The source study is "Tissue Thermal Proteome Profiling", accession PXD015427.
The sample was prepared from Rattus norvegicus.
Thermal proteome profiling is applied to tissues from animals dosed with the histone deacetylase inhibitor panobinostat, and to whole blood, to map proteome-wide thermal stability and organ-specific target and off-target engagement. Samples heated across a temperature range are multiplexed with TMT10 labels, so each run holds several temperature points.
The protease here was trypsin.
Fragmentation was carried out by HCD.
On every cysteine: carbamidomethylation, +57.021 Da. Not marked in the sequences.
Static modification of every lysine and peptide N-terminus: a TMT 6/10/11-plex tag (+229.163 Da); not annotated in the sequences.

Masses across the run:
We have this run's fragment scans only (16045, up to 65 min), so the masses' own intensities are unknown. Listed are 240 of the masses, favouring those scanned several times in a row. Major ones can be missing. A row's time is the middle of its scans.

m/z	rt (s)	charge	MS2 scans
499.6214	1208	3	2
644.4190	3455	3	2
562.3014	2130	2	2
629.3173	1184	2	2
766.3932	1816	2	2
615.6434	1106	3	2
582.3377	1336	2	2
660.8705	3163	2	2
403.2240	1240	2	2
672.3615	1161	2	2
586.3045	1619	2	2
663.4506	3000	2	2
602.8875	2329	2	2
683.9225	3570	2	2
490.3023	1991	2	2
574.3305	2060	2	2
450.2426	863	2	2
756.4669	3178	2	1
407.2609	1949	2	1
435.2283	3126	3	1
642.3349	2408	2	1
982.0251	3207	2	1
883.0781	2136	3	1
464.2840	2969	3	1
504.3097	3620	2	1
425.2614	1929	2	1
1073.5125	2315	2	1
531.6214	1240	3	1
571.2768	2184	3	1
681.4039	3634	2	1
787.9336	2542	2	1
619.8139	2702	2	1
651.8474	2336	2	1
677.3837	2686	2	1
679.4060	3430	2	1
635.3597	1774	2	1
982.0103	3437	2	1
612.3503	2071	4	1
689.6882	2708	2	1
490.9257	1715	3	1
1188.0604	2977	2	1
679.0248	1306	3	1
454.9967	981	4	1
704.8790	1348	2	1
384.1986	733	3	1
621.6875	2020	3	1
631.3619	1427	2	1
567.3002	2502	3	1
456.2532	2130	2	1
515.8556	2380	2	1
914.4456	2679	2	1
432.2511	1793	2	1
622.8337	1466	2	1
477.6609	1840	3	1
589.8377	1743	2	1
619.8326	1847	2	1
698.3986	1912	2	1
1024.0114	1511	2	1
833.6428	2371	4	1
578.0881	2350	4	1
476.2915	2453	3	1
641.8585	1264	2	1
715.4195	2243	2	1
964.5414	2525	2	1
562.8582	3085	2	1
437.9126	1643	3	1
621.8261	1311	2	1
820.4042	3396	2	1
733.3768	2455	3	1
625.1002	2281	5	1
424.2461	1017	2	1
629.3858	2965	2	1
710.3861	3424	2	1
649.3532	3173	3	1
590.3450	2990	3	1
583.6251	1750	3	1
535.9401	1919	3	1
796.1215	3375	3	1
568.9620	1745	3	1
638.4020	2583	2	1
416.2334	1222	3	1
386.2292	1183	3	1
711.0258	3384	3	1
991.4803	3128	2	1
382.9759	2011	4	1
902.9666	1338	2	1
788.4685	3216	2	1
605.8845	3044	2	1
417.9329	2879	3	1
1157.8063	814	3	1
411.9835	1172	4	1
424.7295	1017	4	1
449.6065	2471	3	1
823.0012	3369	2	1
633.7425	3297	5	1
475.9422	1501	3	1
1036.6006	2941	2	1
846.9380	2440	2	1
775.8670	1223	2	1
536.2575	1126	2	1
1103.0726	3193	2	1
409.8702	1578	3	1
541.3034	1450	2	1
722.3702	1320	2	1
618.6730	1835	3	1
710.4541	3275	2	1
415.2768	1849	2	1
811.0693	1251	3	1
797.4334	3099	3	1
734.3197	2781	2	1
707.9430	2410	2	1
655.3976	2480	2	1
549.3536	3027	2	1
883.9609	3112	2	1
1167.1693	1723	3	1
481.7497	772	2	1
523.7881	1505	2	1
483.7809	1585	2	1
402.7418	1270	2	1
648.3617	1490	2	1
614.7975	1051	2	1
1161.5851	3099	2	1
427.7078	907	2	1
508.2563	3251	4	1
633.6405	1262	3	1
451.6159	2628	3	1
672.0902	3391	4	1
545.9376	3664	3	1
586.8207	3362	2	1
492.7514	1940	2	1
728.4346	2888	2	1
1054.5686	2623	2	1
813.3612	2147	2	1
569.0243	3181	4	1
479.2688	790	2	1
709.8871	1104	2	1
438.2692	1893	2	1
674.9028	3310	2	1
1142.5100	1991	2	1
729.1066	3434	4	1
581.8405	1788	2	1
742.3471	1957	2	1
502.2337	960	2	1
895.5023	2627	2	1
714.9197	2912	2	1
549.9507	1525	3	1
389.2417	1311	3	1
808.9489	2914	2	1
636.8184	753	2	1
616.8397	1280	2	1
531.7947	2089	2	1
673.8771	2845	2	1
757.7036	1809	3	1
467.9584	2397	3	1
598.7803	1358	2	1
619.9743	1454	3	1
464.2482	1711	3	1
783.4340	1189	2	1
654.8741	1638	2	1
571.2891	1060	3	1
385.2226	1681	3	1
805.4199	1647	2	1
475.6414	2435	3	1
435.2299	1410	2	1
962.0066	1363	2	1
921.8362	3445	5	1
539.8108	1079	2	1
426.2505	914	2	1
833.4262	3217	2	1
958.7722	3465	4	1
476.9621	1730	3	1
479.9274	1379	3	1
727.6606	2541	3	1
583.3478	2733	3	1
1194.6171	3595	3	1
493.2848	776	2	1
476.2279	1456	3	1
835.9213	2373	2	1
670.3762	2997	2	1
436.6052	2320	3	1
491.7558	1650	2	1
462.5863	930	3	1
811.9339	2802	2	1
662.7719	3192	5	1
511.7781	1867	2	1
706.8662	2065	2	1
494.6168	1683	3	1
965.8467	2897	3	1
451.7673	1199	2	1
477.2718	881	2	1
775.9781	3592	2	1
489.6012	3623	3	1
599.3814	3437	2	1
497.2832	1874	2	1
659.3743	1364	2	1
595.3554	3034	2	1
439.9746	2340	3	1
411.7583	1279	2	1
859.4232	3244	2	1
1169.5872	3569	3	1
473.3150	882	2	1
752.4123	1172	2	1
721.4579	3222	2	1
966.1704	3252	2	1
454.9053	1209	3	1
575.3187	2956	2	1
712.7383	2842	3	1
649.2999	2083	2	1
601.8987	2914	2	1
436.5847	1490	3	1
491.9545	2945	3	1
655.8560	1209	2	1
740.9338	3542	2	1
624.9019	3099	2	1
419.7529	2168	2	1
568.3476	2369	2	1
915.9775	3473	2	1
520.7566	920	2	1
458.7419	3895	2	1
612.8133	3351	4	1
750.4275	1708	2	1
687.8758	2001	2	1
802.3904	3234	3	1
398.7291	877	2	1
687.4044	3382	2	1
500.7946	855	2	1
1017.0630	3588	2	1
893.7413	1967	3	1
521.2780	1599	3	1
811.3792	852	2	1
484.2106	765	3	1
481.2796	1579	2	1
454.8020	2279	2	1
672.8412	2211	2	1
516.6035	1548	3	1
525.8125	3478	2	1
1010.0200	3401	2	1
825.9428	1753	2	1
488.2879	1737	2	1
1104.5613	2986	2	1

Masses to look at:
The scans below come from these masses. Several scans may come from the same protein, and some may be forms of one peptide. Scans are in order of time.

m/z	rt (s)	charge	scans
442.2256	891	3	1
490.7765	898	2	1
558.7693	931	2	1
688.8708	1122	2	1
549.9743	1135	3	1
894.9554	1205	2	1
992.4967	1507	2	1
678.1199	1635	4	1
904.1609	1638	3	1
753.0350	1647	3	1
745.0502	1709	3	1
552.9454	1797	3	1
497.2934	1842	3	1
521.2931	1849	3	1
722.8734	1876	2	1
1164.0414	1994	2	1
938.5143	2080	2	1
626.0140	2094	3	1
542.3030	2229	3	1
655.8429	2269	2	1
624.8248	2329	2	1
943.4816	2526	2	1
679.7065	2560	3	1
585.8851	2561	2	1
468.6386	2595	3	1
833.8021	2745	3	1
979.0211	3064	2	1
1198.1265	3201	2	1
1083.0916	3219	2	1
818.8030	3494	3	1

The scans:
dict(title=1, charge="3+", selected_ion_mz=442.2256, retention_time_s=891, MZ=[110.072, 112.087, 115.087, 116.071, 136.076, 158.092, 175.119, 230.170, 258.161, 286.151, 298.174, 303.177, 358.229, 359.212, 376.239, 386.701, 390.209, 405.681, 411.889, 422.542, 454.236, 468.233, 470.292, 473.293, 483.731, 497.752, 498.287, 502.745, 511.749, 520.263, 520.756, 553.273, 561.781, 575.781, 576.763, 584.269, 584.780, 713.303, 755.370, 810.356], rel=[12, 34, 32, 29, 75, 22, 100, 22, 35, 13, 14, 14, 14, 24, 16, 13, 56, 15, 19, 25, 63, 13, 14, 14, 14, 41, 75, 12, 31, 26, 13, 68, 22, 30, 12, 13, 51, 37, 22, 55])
Fragment matches: R-NH3 immonium 112.09 | Y immonium 136.08 | y1-NH3 158.09 | y1 175.12 | intact tag 230.17 | b2²⁺ 258.16 | y2-NH3 286.15 | b3-NH3²⁺ 298.17 | y2 303.18 | b1 359.21 | b4²⁺ 386.70 | y3 390.21 | y6²⁺ 405.68 | b5²⁺ 468.23 | y7²⁺ 483.73 | b2-NH3 498.29 | b6-H2O²⁺ 502.75 | b6²⁺ 511.75 | y4 553.27 | b7²⁺ 575.78 | y5 713.30 | b4-NH3 755.37 | y6 810.36
Proposed sequence: ERPCYSQR (confidence 99%)
From: Papilin, proteoglycan-like sulfated glycoprotein (Papln, D3ZD40)

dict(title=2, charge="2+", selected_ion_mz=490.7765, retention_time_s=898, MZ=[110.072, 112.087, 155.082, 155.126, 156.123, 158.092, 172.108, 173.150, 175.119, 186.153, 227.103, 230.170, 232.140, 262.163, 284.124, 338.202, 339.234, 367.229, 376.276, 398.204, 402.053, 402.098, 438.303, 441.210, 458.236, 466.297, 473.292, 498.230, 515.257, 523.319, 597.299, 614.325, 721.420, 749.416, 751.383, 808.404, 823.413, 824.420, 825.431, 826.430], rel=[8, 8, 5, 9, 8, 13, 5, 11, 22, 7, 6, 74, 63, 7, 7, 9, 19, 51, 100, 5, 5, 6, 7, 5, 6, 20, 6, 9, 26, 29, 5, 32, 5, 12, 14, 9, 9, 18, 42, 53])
Fragment matches: H immonium 110.07 | R-NH3 immonium 112.09 | int(GP) 155.08 | y1-NH3 158.09 | y1 175.12 | int(PE) 227.10 | intact tag 230.17 | y2 232.14 | int(GPE) 284.12 | a1 339.23 | b1 367.23 | a2 438.30 | y4-NH3 441.21 | y4 458.24 | b2 466.30 | y5-NH3 498.23 | y5 515.26 | b3 523.32 | y6-NH3 597.30 | y6 614.33 | a5 721.42 | b5 749.42
Proposed sequence: HVGPEGR (confidence 98%)
From: TBC1 domain family member 17 (Tbc1d17, A6JAS9)

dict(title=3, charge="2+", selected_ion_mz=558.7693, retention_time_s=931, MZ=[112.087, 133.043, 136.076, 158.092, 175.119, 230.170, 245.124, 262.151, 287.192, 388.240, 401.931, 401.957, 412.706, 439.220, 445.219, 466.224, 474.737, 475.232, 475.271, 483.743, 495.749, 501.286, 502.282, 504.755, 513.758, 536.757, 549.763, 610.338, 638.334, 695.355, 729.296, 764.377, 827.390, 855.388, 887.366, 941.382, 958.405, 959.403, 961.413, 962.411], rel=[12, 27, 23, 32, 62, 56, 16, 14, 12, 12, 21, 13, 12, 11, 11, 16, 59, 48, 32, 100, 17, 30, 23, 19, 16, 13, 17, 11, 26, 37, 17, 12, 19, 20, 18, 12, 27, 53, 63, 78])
Fragment matches: R-NH3 immonium 112.09 | C(cam) immonium 133.04 | Y immonium 136.08 | y1-NH3 158.09 | y1 175.12 | intact tag 230.17 | y2-NH3 245.12 | y2 262.15 | b1 287.19 | b2 388.24 | b3 475.27 | precursor-H2O²⁺ 549.76 | a4 610.34 | b4 638.33 | b5 695.36 | y6 729.30 | a6 827.39 | b6 855.39
Proposed sequence: GTSYGCSR (confidence 99%)
From: Serine/arginine-rich splicing factor 9 (Srsf9, Q5PPI1)

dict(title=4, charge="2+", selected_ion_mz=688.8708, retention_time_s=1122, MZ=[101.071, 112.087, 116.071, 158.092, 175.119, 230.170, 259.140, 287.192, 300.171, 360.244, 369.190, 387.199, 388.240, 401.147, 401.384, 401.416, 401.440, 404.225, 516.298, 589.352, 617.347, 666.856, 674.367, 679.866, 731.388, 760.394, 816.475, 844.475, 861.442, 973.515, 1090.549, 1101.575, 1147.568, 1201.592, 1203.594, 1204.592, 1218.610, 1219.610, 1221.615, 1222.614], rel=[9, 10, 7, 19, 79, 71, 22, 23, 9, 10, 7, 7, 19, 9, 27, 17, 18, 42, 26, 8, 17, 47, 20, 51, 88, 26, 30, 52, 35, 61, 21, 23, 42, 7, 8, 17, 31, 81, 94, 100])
Fragment matches: Q immonium 101.07 | R-NH3 immonium 112.09 | y1-NH3 158.09 | y1 175.12 | intact tag 230.17 | y2-NH3 259.14 | b1 287.19 | a2 360.24 | y3-NH3 387.20 | b2 388.24 | y3 404.23 | b3 516.30 | a4 589.35 | b4 617.35 | b5 674.37 | precursor-H2O²⁺ 679.87 | b6 731.39 | y7 760.39 | a7 816.48 | b7 844.48 | y8 861.44 | b8 973.52 | y10 1090.55 | b9 1101.58
Proposed sequence: GTQTGGIEQTR (confidence 99%)
From: Spen family transcriptional repressor (Spen, A0ABK0LDP2)

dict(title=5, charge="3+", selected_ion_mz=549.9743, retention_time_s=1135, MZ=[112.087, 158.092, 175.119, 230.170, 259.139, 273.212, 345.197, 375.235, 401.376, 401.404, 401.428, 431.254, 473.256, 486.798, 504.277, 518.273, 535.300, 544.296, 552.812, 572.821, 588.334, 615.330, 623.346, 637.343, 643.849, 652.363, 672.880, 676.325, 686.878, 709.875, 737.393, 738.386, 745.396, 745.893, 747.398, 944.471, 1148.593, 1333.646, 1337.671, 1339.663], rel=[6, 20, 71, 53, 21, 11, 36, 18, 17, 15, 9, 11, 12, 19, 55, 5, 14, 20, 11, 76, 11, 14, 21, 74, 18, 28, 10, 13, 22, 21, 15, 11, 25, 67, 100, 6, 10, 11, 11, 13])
Fragment matches: R-NH3 immonium 112.09 | y1-NH3 158.09 | y1 175.12 | intact tag 230.17 | y2-NH3 259.14 | b1 345.20 | y3 375.24 | b2 473.26 | b5²⁺ 486.80 | y4 504.28 | b3 544.30 | y8²⁺ 552.81 | b7²⁺ 572.82 | y9²⁺ 588.33 | b4 615.33 | b8²⁺ 637.34 | y10-NH3²⁺ 643.85 | y10²⁺ 652.36 | y6 676.33 | b9²⁺ 686.88
Proposed sequence: DQAAKGDEVTR (confidence 99%)
From: Polyadenylate-binding protein-interacting protein 1 (Paip1, A0A0G2JVP5)

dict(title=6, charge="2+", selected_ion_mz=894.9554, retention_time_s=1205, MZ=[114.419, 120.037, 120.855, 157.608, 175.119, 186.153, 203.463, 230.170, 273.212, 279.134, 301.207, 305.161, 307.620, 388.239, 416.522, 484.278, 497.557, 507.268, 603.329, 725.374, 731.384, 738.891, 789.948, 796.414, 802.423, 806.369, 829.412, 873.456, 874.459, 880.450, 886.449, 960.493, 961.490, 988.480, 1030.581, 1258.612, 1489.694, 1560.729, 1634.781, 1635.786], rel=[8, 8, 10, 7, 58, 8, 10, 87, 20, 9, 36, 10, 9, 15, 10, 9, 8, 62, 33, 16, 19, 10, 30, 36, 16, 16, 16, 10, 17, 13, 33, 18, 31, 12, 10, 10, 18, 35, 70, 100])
Fragment matches: y1 175.12 | intact tag 230.17 | a1 273.21 | b1 301.21 | b2 388.24 | b5 603.33 | b7 731.38 | b8 802.42 | y9 829.41 | b9 873.46 | precursor-NH3²⁺ 886.45 | b10 960.49
Proposed sequence: ASGSAGAAASPSAAAAGER (confidence 90%)
From: Stromal interaction molecule 2 (Stim2, A0A8I6A6S4)

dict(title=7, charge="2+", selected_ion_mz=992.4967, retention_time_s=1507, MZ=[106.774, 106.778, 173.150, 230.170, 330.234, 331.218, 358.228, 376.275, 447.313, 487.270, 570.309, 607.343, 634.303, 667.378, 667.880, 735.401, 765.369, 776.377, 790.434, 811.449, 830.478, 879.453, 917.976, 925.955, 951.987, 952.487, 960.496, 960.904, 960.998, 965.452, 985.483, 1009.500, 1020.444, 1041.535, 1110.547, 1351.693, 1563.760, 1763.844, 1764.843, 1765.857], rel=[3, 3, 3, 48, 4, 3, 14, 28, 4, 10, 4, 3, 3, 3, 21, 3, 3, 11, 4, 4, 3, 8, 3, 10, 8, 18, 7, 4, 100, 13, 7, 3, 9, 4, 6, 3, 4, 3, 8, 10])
Fragment matches: intact tag 230.17 | a1 330.23 | b1 358.23 | y1 376.28 | y2 447.31 | b2 487.27 | b3-CH4SO 570.31 | y3 607.34 | b3 634.30 | y4 735.40 | b5-CH4SO 811.45 | y6 879.45 | precursor-CH4SO²⁺ 960.50 | b7-CH4SO 1041.54
Proposed sequence: QEM[+15.9949]LQTEGSQCAK (confidence 99%)
From: V-type proton ATPase subunit H (Atp6v1h, A0A8I5ZWI2)

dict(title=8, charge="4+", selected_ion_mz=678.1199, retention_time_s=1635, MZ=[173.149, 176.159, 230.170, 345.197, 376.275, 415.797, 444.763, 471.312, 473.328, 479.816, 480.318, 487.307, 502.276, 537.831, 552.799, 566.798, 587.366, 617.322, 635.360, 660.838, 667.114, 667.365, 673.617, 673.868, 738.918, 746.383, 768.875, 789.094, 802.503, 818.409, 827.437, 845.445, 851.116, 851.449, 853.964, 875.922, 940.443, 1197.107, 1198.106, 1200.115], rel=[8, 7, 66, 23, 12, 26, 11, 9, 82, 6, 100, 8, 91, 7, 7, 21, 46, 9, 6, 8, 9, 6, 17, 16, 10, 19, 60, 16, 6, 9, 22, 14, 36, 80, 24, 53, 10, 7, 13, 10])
Fragment matches: intact tag 230.17 | b1 345.20 | y1 376.28 | y3²⁺ 415.80 | b4²⁺ 444.76 | y4-H2O²⁺ 471.31 | y2 473.33 | y4²⁺ 480.32 | int(KE) 487.31 | b5²⁺ 502.28 | y5²⁺ 537.83 | b6²⁺ 566.80 | y6²⁺ 587.37 | b7²⁺ 617.32 | b8²⁺ 660.84 | precursor-H2O⁴⁺ 673.62 | precursor-NH3⁴⁺ 673.87 | y9²⁺ 738.92 | b14³⁺ 746.38 | b10²⁺ 768.88 | y15³⁺ 789.09 | b11²⁺ 818.41 | y11-NH3²⁺ 845.45 | y11²⁺ 853.96 | b12²⁺ 875.92 | b13²⁺ 940.44
Proposed sequence: DGKEDETSTDVDEKPK (confidence 99%)
From: Monocarboxylate transporter 1 (Slc16a1, P53987)

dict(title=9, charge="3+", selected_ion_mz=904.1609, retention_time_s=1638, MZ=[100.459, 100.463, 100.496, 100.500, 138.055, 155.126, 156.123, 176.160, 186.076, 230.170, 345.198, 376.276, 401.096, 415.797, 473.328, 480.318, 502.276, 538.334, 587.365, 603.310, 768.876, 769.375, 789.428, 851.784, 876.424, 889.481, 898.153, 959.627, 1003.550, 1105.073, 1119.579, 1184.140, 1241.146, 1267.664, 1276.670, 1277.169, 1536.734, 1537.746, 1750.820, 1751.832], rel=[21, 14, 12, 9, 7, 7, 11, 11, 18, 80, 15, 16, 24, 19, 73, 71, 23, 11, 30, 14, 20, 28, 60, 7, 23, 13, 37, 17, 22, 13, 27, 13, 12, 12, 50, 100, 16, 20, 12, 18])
Fragment matches: intact tag 230.17 | b1 345.20 | y1 376.28 | y3²⁺ 415.80 | y2 473.33 | y4²⁺ 480.32 | b5²⁺ 502.28 | y6²⁺ 587.37 | b10²⁺ 768.88 | b10²⁺+i 769.38 | precursor-NH3³⁺ 898.15 | y4 959.63 | b5 1003.55 | b10 1536.73 | b10+i 1537.75 | b12 1750.82 | b12+i 1751.83
Proposed sequence: DGKEDETSTDVDEKPK isolated at M+1 (confidence 99%)
From: Monocarboxylate transporter 1 (Slc16a1, P53987)

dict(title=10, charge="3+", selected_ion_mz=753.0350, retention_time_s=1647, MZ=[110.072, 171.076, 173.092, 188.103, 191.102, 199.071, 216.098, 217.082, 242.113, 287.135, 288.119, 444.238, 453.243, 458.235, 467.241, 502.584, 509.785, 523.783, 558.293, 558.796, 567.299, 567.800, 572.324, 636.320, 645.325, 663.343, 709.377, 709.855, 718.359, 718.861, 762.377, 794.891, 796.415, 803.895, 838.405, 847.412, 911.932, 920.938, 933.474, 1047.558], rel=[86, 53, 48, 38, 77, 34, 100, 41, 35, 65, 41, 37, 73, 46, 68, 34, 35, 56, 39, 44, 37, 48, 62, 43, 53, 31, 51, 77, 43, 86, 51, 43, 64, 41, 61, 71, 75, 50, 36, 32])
Fragment matches: H immonium 110.07 | y2-H2O 173.09 | int(SQ-CO) 188.10 | y2 191.10 | int(SE-H2O) 199.07 | int(SQ) 216.10 | int(SE) 217.08 | y3-H2O 287.14 | y3-NH3 288.12 | b6-H2O²⁺ 458.24 | b6²⁺ 467.24 | b7²⁺ 523.78 | b8-H2O²⁺ 558.29 | b8-H2O²⁺+i 558.80 | b8²⁺ 567.30 | b8²⁺+i 567.80 | b3 572.32 | b10-H2O²⁺ 645.33 | b4 709.38 | b11²⁺ 718.36 | b5 796.42 | b15-NH3²⁺ 911.93 | b6 933.47
Proposed sequence: DNLHSHLSSSQSTSELNTA (confidence 90%)
From: cyclin-dependent kinase (Cdk6, A6K295)

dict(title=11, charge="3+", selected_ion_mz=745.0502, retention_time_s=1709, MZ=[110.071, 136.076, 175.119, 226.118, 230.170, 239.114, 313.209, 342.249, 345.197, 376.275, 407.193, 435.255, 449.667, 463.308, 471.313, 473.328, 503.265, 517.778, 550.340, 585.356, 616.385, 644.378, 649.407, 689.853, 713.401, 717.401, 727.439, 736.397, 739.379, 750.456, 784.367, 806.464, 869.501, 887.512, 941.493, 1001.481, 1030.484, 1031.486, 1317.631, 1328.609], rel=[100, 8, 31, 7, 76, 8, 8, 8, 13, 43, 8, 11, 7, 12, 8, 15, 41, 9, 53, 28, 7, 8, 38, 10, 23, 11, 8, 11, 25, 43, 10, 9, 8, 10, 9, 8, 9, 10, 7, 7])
Fragment matches: H immonium 110.07 | intact tag 230.17 | int(TH) 239.11 | b1 345.20 | y1 376.28 | y6-H2O²⁺ 435.26 | y2 463.31 | b3 503.27 | y3 550.34 | y4 649.41 | b5 713.40 | precursor-NH3³⁺ 739.38 | y5 750.46 | y6-H2O 869.50 | y6 887.51 | b8 1030.48 | b8+i 1031.49 | b11-H2O 1328.61
Proposed sequence: DGTPLSDDQSTHTVSSK (confidence 99%)
From: Inactive tyrosine-protein kinase 7 (Ptk7, A0A8I6ALM9)

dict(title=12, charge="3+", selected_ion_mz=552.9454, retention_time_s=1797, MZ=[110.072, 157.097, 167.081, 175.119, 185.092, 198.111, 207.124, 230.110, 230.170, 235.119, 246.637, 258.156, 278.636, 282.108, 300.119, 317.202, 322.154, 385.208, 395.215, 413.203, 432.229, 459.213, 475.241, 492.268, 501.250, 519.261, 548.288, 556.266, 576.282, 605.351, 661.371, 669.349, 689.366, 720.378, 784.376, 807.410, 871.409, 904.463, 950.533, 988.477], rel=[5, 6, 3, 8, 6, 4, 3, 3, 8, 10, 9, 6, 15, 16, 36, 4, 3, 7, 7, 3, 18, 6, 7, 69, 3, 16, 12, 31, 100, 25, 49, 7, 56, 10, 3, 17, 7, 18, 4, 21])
Fragment matches: H immonium 110.07 | int(PS-CO) 157.10 | int(PS-H2O) 167.08 | y1 175.12 | int(PS) 185.09 | y3-CH4SO²⁺ 198.11 | int(PH-CO) 207.12 | y3²⁺ 230.11 | intact tag 230.17 | int(PH) 235.12 | y4-CH4SO²⁺ 246.64 | y2-CH4SO 258.16 | y4²⁺ 278.64 | int(PSD-H2O) 282.11 | int(PSD) 300.12 | b1 317.20 | y2 322.15 | y3-CH4SO 395.22 | int(LPSD) 413.20 | b2 432.23 | y3 459.21 | y4-CH4SO 492.27 | b3-H2O 501.25 | b3 519.26 | a4 548.29 | y4 556.27 | b4 576.28 | y5-CH4SO 605.35 | a5 661.37 | y5 669.35 | b5 689.37 | y6-CH4SO 720.38 | y6 784.38 | y7-CH4SO 807.41 | y7 871.41 | y8-CH4SO 904.46 | b8 988.48
Proposed sequence: SDSGLPSDIPHM[+15.9949]R (confidence 99%)
From: Triggering receptor expressed on myeloid cells-like 1 (Treml1, D3ZYT6)

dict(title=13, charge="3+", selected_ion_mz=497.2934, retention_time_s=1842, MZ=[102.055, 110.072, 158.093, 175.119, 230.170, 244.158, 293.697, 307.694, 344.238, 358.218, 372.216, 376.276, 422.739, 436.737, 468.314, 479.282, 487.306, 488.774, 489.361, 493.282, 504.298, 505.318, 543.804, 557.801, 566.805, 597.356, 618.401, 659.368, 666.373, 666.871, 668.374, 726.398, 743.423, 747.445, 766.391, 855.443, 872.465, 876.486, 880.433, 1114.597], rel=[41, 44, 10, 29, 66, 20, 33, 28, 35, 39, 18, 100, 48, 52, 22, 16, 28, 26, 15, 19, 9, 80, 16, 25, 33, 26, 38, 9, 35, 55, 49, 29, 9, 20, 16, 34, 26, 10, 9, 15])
Fragment matches: E immonium 102.06 | intact tag 230.17 | y2-H2O²⁺ 244.16 | b3²⁺ 307.69 | b4²⁺ 372.22 | y1 376.28 | b5²⁺ 436.74 | b2-NH3 468.31 | y2-H2O 487.31 | b6²⁺ 493.28 | y2 505.32 | b7²⁺ 557.80 | b3-NH3 597.36 | y3 618.40 | b4-NH3 726.40 | b4 743.42 | y4 747.45 | b5-NH3 855.44 | b5 872.47 | y5 876.49 | b7 1114.60
Proposed sequence: RVEEELEK (confidence 99%)
From: Arginine and glutamate-rich protein 1 (Arglu1, Q5BJT0)

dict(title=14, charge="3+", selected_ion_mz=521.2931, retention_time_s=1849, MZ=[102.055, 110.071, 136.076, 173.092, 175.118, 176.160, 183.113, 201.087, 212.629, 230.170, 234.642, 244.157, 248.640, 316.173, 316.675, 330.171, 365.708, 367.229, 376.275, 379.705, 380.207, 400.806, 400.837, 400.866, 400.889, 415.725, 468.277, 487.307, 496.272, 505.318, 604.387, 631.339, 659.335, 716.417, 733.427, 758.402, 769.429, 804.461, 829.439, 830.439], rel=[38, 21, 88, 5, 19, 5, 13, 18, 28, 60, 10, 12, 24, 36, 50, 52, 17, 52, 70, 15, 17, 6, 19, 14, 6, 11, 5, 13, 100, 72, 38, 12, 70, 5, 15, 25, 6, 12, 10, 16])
Fragment matches: E immonium 102.06 | H immonium 110.07 | Y immonium 136.08 | int(AE-CO) 173.09 | int(AE) 201.09 | intact tag 230.17 | y2-H2O²⁺ 244.16 | b2²⁺ 248.64 | b3²⁺ 330.17 | b1 367.23 | y1 376.28 | b4²⁺ 379.71 | a2 468.28 | y2-H2O 487.31 | b2 496.27 | y2 505.32 | y3 604.39 | a3 631.34 | b3 659.34 | y4 733.43 | b4 758.40 | y5 804.46 | b5 829.44
Proposed sequence: HEYVAEVEK (confidence 99%)
From: Hematopoietic lineage cell-specific protein (Hcls1, Q68FX4)

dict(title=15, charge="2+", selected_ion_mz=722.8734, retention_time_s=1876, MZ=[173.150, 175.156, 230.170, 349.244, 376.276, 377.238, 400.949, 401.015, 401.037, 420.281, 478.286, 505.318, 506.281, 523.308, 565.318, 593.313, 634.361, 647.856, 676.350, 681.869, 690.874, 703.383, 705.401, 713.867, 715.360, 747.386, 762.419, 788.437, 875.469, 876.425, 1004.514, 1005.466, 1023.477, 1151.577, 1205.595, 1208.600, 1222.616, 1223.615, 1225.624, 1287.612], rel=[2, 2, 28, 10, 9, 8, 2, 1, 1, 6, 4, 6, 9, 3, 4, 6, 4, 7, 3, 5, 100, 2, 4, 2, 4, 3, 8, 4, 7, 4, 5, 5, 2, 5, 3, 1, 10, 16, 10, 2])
Fragment matches: intact tag 230.17 | a1 349.24 | y1 376.28 | b1 377.24 | a2 478.29 | y2 505.32 | b2 506.28 | a3 565.32 | b3 593.31 | y3 634.36 | b4-CH4SO 676.35 | precursor-CH4SO²⁺ 690.87 | y4 705.40 | precursor-H2O²⁺ 713.87 | b5-CH4SO 747.39 | y5-CH4SO 788.44 | y6-CH4SO 875.47 | b6-CH4SO 876.43 | y7-CH4SO 1004.51 | b7-CH4SO 1005.47
Proposed sequence: FESM[+15.9949]AEEK (confidence 99%)
From: Hematopoietic lineage cell-specific protein (Hcls1, Q68FX4)

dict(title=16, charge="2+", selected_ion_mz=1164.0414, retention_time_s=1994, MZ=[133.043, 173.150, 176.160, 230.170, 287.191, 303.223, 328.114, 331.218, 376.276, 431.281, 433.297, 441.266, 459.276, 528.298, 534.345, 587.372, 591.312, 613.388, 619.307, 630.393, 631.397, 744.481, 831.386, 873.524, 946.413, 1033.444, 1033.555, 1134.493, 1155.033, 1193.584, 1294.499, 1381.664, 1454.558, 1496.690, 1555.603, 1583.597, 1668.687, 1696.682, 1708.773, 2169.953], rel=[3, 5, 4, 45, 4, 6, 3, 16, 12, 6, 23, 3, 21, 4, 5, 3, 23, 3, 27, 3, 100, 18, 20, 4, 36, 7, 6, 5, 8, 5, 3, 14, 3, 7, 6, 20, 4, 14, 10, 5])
Fragment matches: C(cam) immonium 133.04 | intact tag 230.17 | a1 303.22 | int(PDD) 328.11 | b1 331.22 | y1 376.28 | a2 431.28 | y2 433.30 | b2-H2O 441.27 | b2 459.28 | y3 534.35 | a3 591.31 | y4-H2O 613.39 | b3 619.31 | y4 631.40 | y5 744.48 | b5 831.39 | y6 873.52 | b6 946.41 | b7 1033.44 | y7 1033.56 | b8 1134.49 | precursor-H2O²⁺ 1155.03 | y8 1193.58 | y10 1381.66 | b10 1454.56 | y11 1496.69 | a11 1555.60 | b11 1583.60 | a12 1668.69 | b12 1696.68 | y13 1708.77
Proposed sequence: TQCPDDSTCCELPTGK (confidence 99%)
From: Progranulin (Grn, P23785)

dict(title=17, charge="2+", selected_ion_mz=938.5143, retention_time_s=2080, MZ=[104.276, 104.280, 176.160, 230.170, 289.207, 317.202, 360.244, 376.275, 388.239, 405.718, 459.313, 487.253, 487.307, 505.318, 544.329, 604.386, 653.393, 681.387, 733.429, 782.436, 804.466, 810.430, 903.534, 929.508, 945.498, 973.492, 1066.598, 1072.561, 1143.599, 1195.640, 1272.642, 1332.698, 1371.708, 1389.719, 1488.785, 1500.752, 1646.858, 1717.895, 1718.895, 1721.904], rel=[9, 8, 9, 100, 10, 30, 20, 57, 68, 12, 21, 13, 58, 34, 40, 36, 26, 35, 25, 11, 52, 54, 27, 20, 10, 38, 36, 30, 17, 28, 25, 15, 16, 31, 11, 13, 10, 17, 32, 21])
Compared with scan 14, the neutral mass is about 314.16 Da heavier. Recurring here: scan 14's y1, y2, y3, y4 and y5. Shifted by that mass, divided by the ion's charge: that scan's b1 to 681.39 (b5 here), b2 to 810.43 (b6 here), b2²⁺ to 405.72 (b6²⁺ here), b3 to 973.49 (b7 here), b3²⁺ to 487.25 (b7²⁺ here).
Fragment matches: intact tag 230.17 | a1 289.21 | b1 317.20 | a2 360.24 | y1 376.28 | b2 388.24 | b6²⁺ 405.72 | a3 459.31 | b7²⁺ 487.25 | b3 487.31 | y2 505.32 | b4 544.33 | y3 604.39 | a5 653.39 | b5 681.39 | y4 733.43 | a6 782.44 | y5 804.47 | b6 810.43 | y6 903.53 | precursor-H2O²⁺ 929.51 | a7 945.50 | b7 973.49 | y7 1066.60 | b8 1072.56 | b9 1143.60 | y8 1195.64 | b10 1272.64 | y9 1332.70 | b11 1371.71 | y10 1389.72 | y11 1488.79 | b12 1500.75
Proposed sequence: SAVGHEYVAEVEK (confidence 99%)
From: Hematopoietic lineage cell-specific protein (Hcls1, Q68FX4)

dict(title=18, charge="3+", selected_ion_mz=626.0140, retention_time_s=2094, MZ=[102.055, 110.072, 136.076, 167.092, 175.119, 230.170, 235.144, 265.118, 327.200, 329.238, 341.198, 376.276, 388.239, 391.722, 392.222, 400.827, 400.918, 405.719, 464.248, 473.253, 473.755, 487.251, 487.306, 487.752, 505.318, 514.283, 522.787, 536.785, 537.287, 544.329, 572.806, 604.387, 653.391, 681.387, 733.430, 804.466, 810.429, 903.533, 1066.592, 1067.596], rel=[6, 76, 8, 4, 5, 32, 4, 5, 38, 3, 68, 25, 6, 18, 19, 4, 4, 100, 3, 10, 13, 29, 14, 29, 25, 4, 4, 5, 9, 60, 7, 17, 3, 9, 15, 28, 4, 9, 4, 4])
The same neutral mass as scan 17, in a different charge state and at about the same time. The peaks in common include scan 17's b7²⁺, y1, y2, y3, y4, y5, y6 and y7.
Fragment matches: E immonium 102.06 | H immonium 110.07 | Y immonium 136.08 | intact tag 230.17 | b5²⁺ 341.20 | y1 376.28 | b2 388.24 | b6²⁺ 405.72 | b7²⁺ 487.25 | b3 487.31 | b7²⁺+i 487.75 | y2 505.32 | b8²⁺ 536.79 | b4 544.33 | y3 604.39 | a5 653.39 | b5 681.39 | y4 733.43 | y5 804.47 | b6 810.43 | y6 903.53 | y7 1066.59 | y7+i 1067.60
Proposed sequence: SAVGHEYVAEVEK (confidence 99%)
From: Hematopoietic lineage cell-specific protein (Hcls1, Q68FX4)

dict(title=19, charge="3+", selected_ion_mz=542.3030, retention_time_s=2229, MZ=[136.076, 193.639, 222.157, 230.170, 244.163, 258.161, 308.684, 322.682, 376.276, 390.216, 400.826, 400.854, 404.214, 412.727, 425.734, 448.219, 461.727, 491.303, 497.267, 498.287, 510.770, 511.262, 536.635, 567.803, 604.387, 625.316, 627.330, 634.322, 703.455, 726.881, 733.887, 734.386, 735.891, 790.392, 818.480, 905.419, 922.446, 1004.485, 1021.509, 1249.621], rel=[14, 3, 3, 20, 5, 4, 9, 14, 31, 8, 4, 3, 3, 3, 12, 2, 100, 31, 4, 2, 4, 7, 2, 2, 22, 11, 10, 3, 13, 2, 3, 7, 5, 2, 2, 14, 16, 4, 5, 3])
Fragment matches: Y immonium 136.08 | b1²⁺ 193.64 | intact tag 230.17 | b2²⁺ 258.16 | b3²⁺ 322.68 | y1 376.28 | b4²⁺ 404.21 | b5²⁺ 461.73 | y2 491.30 | b2-NH3 498.29 | b6²⁺ 511.26 | b7²⁺ 567.80 | y3 604.39 | b8²⁺ 625.32 | b3-NH3 627.33 | y4 703.46 | b4-NH3 790.39 | y5 818.48 | b5-NH3 905.42 | b5 922.45 | b6-NH3 1004.49 | b6 1021.51 | b8 1249.62
Proposed sequence: REEYDVLDK (confidence 99%)
From: T-cell surface glycoprotein CD3 zeta chain (Cd247, M0R576)

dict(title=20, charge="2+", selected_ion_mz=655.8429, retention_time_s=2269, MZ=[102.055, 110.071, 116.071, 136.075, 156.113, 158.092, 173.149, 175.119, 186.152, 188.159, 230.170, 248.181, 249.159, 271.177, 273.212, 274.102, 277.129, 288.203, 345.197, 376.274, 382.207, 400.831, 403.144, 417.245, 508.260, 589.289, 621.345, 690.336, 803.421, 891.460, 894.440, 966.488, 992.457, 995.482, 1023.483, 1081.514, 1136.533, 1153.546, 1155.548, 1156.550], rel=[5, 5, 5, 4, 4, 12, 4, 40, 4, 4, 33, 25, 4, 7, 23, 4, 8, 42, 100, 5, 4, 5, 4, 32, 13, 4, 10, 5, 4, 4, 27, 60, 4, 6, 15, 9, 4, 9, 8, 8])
Fragment matches: E immonium 102.06 | Y immonium 136.08 | y1-NH3 158.09 | y1 175.12 | intact tag 230.17 | y2-NH3 271.18 | int(TGD) 274.10 | y2 288.20 | b1 345.20 | int(TGDE) 403.14 | y3 417.25 | b2 508.26 | y5 589.29 | b3 621.35 | y6 690.34 | y7 803.42 | b6 894.44 | y8 966.49 | a7 995.48 | b7 1023.48
Proposed sequence: N[+0.9840]YITGDELR (confidence 99%)
From: Alpha-actinin-1 (Actn1, Q9Z1P2)

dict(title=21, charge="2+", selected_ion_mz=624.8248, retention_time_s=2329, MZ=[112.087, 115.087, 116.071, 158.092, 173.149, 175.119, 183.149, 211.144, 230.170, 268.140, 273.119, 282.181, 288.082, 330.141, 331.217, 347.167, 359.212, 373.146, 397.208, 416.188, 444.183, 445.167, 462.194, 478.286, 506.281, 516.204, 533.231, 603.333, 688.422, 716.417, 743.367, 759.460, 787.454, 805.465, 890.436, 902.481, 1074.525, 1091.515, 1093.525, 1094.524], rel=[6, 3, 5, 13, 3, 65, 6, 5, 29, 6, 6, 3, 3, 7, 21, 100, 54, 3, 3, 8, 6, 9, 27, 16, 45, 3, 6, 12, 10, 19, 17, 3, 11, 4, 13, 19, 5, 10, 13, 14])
Fragment matches: R-NH3 immonium 112.09 | y1-NH3 158.09 | y1 175.12 | int(PI-CO) 183.15 | int(PI) 211.14 | intact tag 230.17 | y2-NH3 273.12 | int(PIA) 282.18 | int(N[+0.9840]GD) 288.08 | y3-NH3 330.14 | a1 331.22 | y3 347.17 | b1 359.21 | int(PIAN[+0.9840]) 397.21 | y4-H2O 444.18 | y4-NH3 445.17 | y4 462.19 | a2 478.29 | b2 506.28 | y5-NH3 516.20 | y5 533.23 | b3 603.33 | a4 688.42 | b4 716.42 | y7 743.37 | a5 759.46 | b5 787.45 | y8 890.44 | b6 902.48 | b8 1074.53
Proposed sequence: EFPIAN[+0.9840]GDR (confidence 99%)
From: Carbonic anhydrase 2 (Ca2, P27139)

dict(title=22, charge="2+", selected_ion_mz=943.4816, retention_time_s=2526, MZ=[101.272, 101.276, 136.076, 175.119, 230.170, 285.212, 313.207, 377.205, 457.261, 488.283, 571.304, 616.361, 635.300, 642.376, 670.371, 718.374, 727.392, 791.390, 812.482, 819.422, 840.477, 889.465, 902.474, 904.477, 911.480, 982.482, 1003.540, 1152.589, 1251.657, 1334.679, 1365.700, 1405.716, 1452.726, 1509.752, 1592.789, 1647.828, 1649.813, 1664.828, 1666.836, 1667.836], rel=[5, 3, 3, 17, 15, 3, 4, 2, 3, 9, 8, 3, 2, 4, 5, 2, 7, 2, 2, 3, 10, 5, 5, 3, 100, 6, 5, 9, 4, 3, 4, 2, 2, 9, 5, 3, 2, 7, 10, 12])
Fragment matches: Y immonium 136.08 | y1 175.12 | intact tag 230.17 | b1 377.21 | b3-CH4SO 457.26 | y4 488.28 | b4-CH4SO 571.30 | b4 635.30 | b5-CH4SO 670.37 | y6 718.37 | b6-CH4SO 727.39 | b6 791.39 | y7 819.42 | b7-CH4SO 840.48 | b7 904.48 | precursor-CH4SO²⁺ 911.48 | y8 982.48 | b8-CH4SO 1003.54 | y10 1152.59 | y11 1251.66 | b11-CH4SO 1334.68 | y12 1365.70 | b12-CH4SO 1405.72 | y13 1452.73 | y14 1509.75
Proposed sequence: M[+15.9949]GSNVGIYTTEALER (confidence 99%)
From: Globin d1 (Hbq1b, A0A1K0GGD5)

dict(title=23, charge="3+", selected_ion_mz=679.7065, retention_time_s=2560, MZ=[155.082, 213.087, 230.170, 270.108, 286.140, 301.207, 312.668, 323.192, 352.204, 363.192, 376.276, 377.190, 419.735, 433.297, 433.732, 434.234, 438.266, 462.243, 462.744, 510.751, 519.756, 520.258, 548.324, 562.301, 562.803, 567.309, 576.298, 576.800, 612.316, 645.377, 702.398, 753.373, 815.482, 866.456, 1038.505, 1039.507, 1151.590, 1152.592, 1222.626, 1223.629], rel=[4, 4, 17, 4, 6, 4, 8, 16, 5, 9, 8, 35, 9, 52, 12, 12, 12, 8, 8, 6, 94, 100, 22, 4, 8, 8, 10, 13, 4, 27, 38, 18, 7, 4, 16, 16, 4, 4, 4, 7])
Fragment matches: int(GP) 155.08 | int(PD) 213.09 | intact tag 230.17 | int(GPD) 270.11 | int(IGD) 286.14 | b1 301.21 | b4²⁺ 312.67 | y4²⁺ 323.19 | y1 376.28 | b5²⁺ 377.19 | y2 433.30 | b6²⁺ 433.73 | b6²⁺+i 434.23 | b2 438.27 | b7²⁺ 462.24 | b7²⁺+i 462.74 | b8-H2O²⁺ 510.75 | b8²⁺ 519.76 | b8²⁺+i 520.26 | y3 548.32 | b3 567.31 | b9²⁺ 576.30 | b9²⁺+i 576.80 | y4 645.38 | y5 702.40 | b5 753.37 | y6 815.48 | b6 866.46 | b8 1038.51 | b8+i 1039.51 | b9 1151.59 | b9+i 1152.59 | b10 1222.63
Proposed sequence: AHEGEIGDLALGPDGK (confidence 99%)
From: Prolactin regulatory element-binding protein (rCG_62389, A6HAA2)

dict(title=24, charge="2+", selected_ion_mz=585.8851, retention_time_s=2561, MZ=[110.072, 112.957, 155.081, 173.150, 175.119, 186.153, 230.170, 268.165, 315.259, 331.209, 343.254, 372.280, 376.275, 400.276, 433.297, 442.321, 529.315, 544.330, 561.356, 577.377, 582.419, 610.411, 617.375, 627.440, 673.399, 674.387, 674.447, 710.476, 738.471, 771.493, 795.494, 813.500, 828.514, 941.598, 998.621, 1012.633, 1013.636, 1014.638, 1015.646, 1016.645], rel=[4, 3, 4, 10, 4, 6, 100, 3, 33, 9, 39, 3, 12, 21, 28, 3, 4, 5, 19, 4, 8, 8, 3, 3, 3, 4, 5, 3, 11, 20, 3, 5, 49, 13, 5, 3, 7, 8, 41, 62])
Fragment matches: int(GP) 155.08 | intact tag 230.17 | int(GPL) 268.17 | a1 315.26 | b1 343.25 | a2 372.28 | y1 376.28 | b2 400.28 | y2 433.30 | y3-NH3 544.33 | y3 561.36 | a4 582.42 | b4 610.41 | a5 710.48 | b5 738.47 | y5 771.49 | b6 795.49 | y6 828.51
Proposed sequence: LGPLQGK (confidence 99%)
From: Protein unc-119 homolog A (Unc119, Q62885)

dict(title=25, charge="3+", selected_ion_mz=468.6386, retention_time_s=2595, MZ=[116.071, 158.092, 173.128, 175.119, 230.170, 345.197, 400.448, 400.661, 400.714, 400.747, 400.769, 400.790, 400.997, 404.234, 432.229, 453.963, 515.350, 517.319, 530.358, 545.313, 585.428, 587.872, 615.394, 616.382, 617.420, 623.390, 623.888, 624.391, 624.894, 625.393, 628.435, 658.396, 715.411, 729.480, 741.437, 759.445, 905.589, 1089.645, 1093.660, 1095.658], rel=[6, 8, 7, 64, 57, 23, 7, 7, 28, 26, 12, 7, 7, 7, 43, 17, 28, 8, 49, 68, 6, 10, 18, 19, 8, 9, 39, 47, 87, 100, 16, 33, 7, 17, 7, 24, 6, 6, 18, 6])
Fragment matches: y1-NH3 158.09 | y1 175.12 | intact tag 230.17 | b1 345.20 | a2 404.23 | b2 432.23 | y2-NH3 515.35 | a3 517.32 | y7²⁺ 530.36 | b3 545.31 | b7²⁺ 615.39 | y3-NH3 628.44 | b4 658.40 | y4-NH3 729.48 | b5-H2O 741.44 | b5 759.45
Proposed sequence: DSLLTLKR (confidence 99%)
From: Intersectin-1 (Itsn1, Q9WVE9)

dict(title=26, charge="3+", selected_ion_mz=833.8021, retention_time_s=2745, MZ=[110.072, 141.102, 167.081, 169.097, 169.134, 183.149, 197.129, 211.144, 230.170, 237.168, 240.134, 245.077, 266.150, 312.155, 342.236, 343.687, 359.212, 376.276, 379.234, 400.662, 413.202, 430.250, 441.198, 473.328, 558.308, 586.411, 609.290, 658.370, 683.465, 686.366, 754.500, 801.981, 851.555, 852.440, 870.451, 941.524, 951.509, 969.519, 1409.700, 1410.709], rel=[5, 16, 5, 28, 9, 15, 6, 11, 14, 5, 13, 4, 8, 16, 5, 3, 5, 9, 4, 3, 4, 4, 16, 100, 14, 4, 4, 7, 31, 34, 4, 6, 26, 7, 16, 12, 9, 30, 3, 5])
Fragment matches: int(PA-CO) 141.10 | int(PA) 169.10 | int(VP-CO) 169.13 | int(PL-CO) 183.15 | int(VP) 197.13 | int(PL) 211.14 | intact tag 230.17 | y2²⁺ 237.17 | int(PAA) 240.13 | int(DE) 245.08 | int(PAP) 266.15 | int(PVD) 312.16 | y4²⁺ 342.24 | b1 359.21 | y1 376.28 | int(PAPL) 379.23 | b2 430.25 | int(PVDE) 441.20 | y2 473.33 | b3 558.31 | y3 586.41 | int(PVDEPA) 609.29 | a4 658.37 | y4 683.47 | b4 686.37 | y5 754.50 | y6 851.56 | b6-H2O 852.44 | b6 870.45 | a7 941.52 | b7-H2O 951.51 | b7 969.52 | b11 1409.70 | b11+i 1410.71
Proposed sequence: EAQQPSVPVDEPAAPAPLPK (confidence 99%)
From: Hematopoietic lineage cell-specific protein (Hcls1, Q68FX4)

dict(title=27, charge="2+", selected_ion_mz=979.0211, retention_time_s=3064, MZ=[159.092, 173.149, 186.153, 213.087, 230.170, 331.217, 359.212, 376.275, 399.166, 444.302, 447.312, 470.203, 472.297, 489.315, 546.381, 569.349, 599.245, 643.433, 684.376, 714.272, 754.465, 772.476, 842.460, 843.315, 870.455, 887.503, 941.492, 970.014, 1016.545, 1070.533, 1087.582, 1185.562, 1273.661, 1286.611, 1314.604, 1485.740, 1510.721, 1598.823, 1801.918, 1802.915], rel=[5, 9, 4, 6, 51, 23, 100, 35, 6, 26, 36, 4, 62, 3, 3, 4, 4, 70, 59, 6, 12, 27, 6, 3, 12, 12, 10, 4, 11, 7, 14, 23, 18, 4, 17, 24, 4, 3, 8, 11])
Fragment matches: W immonium 159.09 | int(PD) 213.09 | intact tag 230.17 | a1 331.22 | b1 359.21 | y1 376.28 | int(PDW) 399.17 | a2 444.30 | y2 447.31 | int(PDWA) 470.20 | b2 472.30 | y3 546.38 | b3 569.35 | int(PDWAE) 599.25 | y4 643.43 | b4 684.38 | int(PDWAED) 714.27 | y5-H2O 754.47 | y5 772.48 | a5 842.46 | b5 870.46 | y6 887.50 | b6 941.49 | precursor-H2O²⁺ 970.01 | y7 1016.55 | b7 1070.53 | y8 1087.58 | b8 1185.56 | y9 1273.66 | a9 1286.61 | b9 1314.60 | y11 1485.74 | b11 1510.72 | y12 1598.82
Proposed sequence: ELPDWAEDEPVAK (confidence 99%)
From: Aldehyde dehydrogenase, dimeric NADP-preferring (Aldh3a1, P11883)

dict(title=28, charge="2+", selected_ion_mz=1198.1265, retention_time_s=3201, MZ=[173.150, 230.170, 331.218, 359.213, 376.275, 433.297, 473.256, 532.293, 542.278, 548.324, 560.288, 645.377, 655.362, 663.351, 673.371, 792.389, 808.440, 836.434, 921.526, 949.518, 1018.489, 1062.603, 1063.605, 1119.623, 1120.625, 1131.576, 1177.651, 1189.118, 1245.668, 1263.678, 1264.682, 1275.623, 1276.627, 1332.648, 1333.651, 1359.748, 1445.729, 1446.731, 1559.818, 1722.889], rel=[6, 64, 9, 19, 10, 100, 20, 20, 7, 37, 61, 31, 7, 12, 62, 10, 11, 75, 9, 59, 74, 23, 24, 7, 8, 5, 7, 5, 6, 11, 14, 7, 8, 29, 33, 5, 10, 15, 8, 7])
Fragment matches: intact tag 230.17 | a1 331.22 | b1 359.21 | y1 376.28 | y2 433.30 | b2 473.26 | a3 532.29 | b3-H2O 542.28 | y3 548.32 | b3 560.29 | a4 645.38 | b4-H2O 655.36 | y4 663.35 | b4 673.37 | y5 792.39 | a5 808.44 | b5 836.43 | a6 921.53 | b6 949.52 | y7 1018.49 | b7 1062.60 | b7+i 1063.61 | b8 1119.62 | b8+i 1120.63 | y8 1131.58 | precursor-NH3²⁺ 1189.12 | b10-H2O 1245.67 | b10 1263.68 | b10+i 1264.68 | y10 1275.62 | y10+i 1276.63 | y11 1332.65 | y11+i 1333.65 | y12 1445.73 | y12+i 1446.73
Proposed sequence: ENSIYLIGGSIPEEDDGK isolated at M+1 (confidence 99%)
From: Omega-amidase NIT2 (Nit2, Q497B0)

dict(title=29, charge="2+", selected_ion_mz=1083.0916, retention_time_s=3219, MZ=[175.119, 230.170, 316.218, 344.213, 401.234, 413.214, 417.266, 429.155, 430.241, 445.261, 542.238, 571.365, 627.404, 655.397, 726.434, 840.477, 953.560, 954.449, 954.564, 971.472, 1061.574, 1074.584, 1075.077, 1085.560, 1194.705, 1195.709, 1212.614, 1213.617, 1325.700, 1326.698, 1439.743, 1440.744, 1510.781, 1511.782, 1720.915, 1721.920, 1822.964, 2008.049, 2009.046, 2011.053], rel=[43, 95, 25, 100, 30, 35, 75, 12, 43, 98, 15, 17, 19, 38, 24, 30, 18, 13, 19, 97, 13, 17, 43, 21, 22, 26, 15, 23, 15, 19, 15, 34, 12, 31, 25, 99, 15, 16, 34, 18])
Fragment matches: y1 175.12 | intact tag 230.17 | a1 316.22 | b1 344.21 | y4-NH3 413.21 | a2 417.27 | int(PNCG) 429.16 | y4 430.24 | b2 445.26 | int(PNCGL) 542.24 | a4 627.40 | b4 655.40 | b5 726.43 | b6 840.48 | b7 953.56 | y9-NH3 954.45 | b7+i 954.56 | y9 971.47 | precursor-NH3²⁺ 1074.58 | precursor-NH3²⁺+i 1075.08 | b9 1194.71 | b9+i 1195.71 | y11 1212.61 | y11+i 1213.62 | y12 1325.70 | y12+i 1326.70 | y13 1439.74 | y14 1510.78 | y16 1720.92
Proposed sequence: NTPLANLQIPNCGLPSAR (confidence 99%)
From: BDNF/NT-3 growth factors receptor (Ntrk2, Q63604)

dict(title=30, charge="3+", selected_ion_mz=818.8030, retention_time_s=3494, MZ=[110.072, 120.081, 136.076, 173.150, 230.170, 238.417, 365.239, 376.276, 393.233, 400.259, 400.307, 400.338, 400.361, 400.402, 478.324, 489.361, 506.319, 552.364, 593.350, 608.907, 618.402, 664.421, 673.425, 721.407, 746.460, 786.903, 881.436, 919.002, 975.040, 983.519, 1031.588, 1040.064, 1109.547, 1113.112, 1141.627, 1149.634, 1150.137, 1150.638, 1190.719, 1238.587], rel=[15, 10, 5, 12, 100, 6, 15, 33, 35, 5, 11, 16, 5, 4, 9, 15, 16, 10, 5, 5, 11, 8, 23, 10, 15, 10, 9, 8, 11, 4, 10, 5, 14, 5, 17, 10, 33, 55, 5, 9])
Fragment matches: Y immonium 136.08 | intact tag 230.17 | a1 365.24 | y1 376.28 | b1 393.23 | a2 478.32 | y2 489.36 | b2 506.32 | y5²⁺ 552.36 | b3 593.35 | y6²⁺ 608.91 | y3 618.40 | y7-H2O²⁺ 664.42 | y7²⁺ 673.43 | b4 721.41 | y4 746.46 | b5 881.44 | b11²⁺ 919.00 | y12²⁺ 975.04 | b12²⁺ 983.52 | y13²⁺ 1031.59 | b13²⁺ 1040.06 | b7 1109.55 | b8 1238.59
Proposed sequence: YISQCIDEIKQELK (confidence 99%)
From: AP-3 complex subunit delta-1 (Ap3d1, F7F0K5)

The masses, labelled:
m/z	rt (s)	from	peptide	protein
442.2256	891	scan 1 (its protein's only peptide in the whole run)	ERPCYSQR	Papln (rests on one peptide)
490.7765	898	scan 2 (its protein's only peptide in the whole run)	HVGPEGR	Tbc1d17 (rests on one peptide)
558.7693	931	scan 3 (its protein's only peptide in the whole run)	GTSYGCSR	Srsf9 (rests on one peptide)
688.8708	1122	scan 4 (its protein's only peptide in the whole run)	GTQTGGIEQTR	Spen (rests on one peptide)
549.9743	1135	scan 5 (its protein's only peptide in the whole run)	DQAAKGDEVTR	Paip1 (rests on one peptide)
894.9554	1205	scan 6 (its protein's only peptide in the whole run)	ASGSAGAAASPSAAAAGER	Stim2 (rests on one peptide)
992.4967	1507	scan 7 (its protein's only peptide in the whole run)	QEM[+15.9949]LQTEGSQCAK	Atp6v1h (rests on one peptide)
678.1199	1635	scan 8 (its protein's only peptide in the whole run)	DGKEDETSTDVDEKPK	Slc16a1 (rests on one peptide)
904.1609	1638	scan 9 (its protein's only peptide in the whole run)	DGKEDETSTDVDEKPK isolated at M+1	Slc16a1 (rests on one peptide)
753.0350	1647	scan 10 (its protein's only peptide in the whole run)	DNLHSHLSSSQSTSELNTA	Cdk6 (rests on one peptide)
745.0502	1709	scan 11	DGTPLSDDQSTHTVSSK	Ptk7
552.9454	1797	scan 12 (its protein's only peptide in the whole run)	SDSGLPSDIPHM[+15.9949]R	Treml1 (rests on one peptide)
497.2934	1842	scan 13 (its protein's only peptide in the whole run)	RVEEELEK	Arglu1 (rests on one peptide)
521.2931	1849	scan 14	HEYVAEVEK	Hcls1
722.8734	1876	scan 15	FESM[+15.9949]AEEK	Hcls1
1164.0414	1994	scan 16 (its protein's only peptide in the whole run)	TQCPDDSTCCELPTGK	Grn (rests on one peptide)
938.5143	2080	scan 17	SAVGHEYVAEVEK	Hcls1
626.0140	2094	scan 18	SAVGHEYVAEVEK	Hcls1
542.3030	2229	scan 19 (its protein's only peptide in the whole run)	REEYDVLDK	Cd247 (rests on one peptide)
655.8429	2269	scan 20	N[+0.9840]YITGDELR	Actn1
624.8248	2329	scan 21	EFPIAN[+0.9840]GDR	Ca2
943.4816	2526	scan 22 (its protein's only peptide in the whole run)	M[+15.9949]GSNVGIYTTEALER	Hbq1b (rests on one peptide)
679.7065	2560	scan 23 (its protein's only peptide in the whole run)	AHEGEIGDLALGPDGK	Prolactin regulatory element-binding protein (A6HAA2) (rests on one peptide)
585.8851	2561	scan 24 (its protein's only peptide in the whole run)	LGPLQGK	Unc119 (rests on one peptide)
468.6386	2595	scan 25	DSLLTLKR	Itsn1
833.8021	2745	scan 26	EAQQPSVPVDEPAAPAPLPK	Hcls1
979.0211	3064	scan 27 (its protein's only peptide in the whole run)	ELPDWAEDEPVAK	Aldh3a1 (rests on one peptide)
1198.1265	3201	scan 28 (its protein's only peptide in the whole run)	ENSIYLIGGSIPEEDDGK isolated at M+1	Nit2 (rests on one peptide)
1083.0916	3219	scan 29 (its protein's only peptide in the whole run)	NTPLANLQIPNCGLPSAR	Ntrk2 (rests on one peptide)
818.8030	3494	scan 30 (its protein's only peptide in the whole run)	YISQCIDEIKQELK	Ap3d1 (rests on one peptide)

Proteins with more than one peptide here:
- Scans 14, 15, 17, 18 and 26: 4 peptides of Hematopoietic lineage cell-specific protein (Hcls1, Q68FX4). These scans cover residues 97-109, 242-249 and 277-296 of its 476 residues.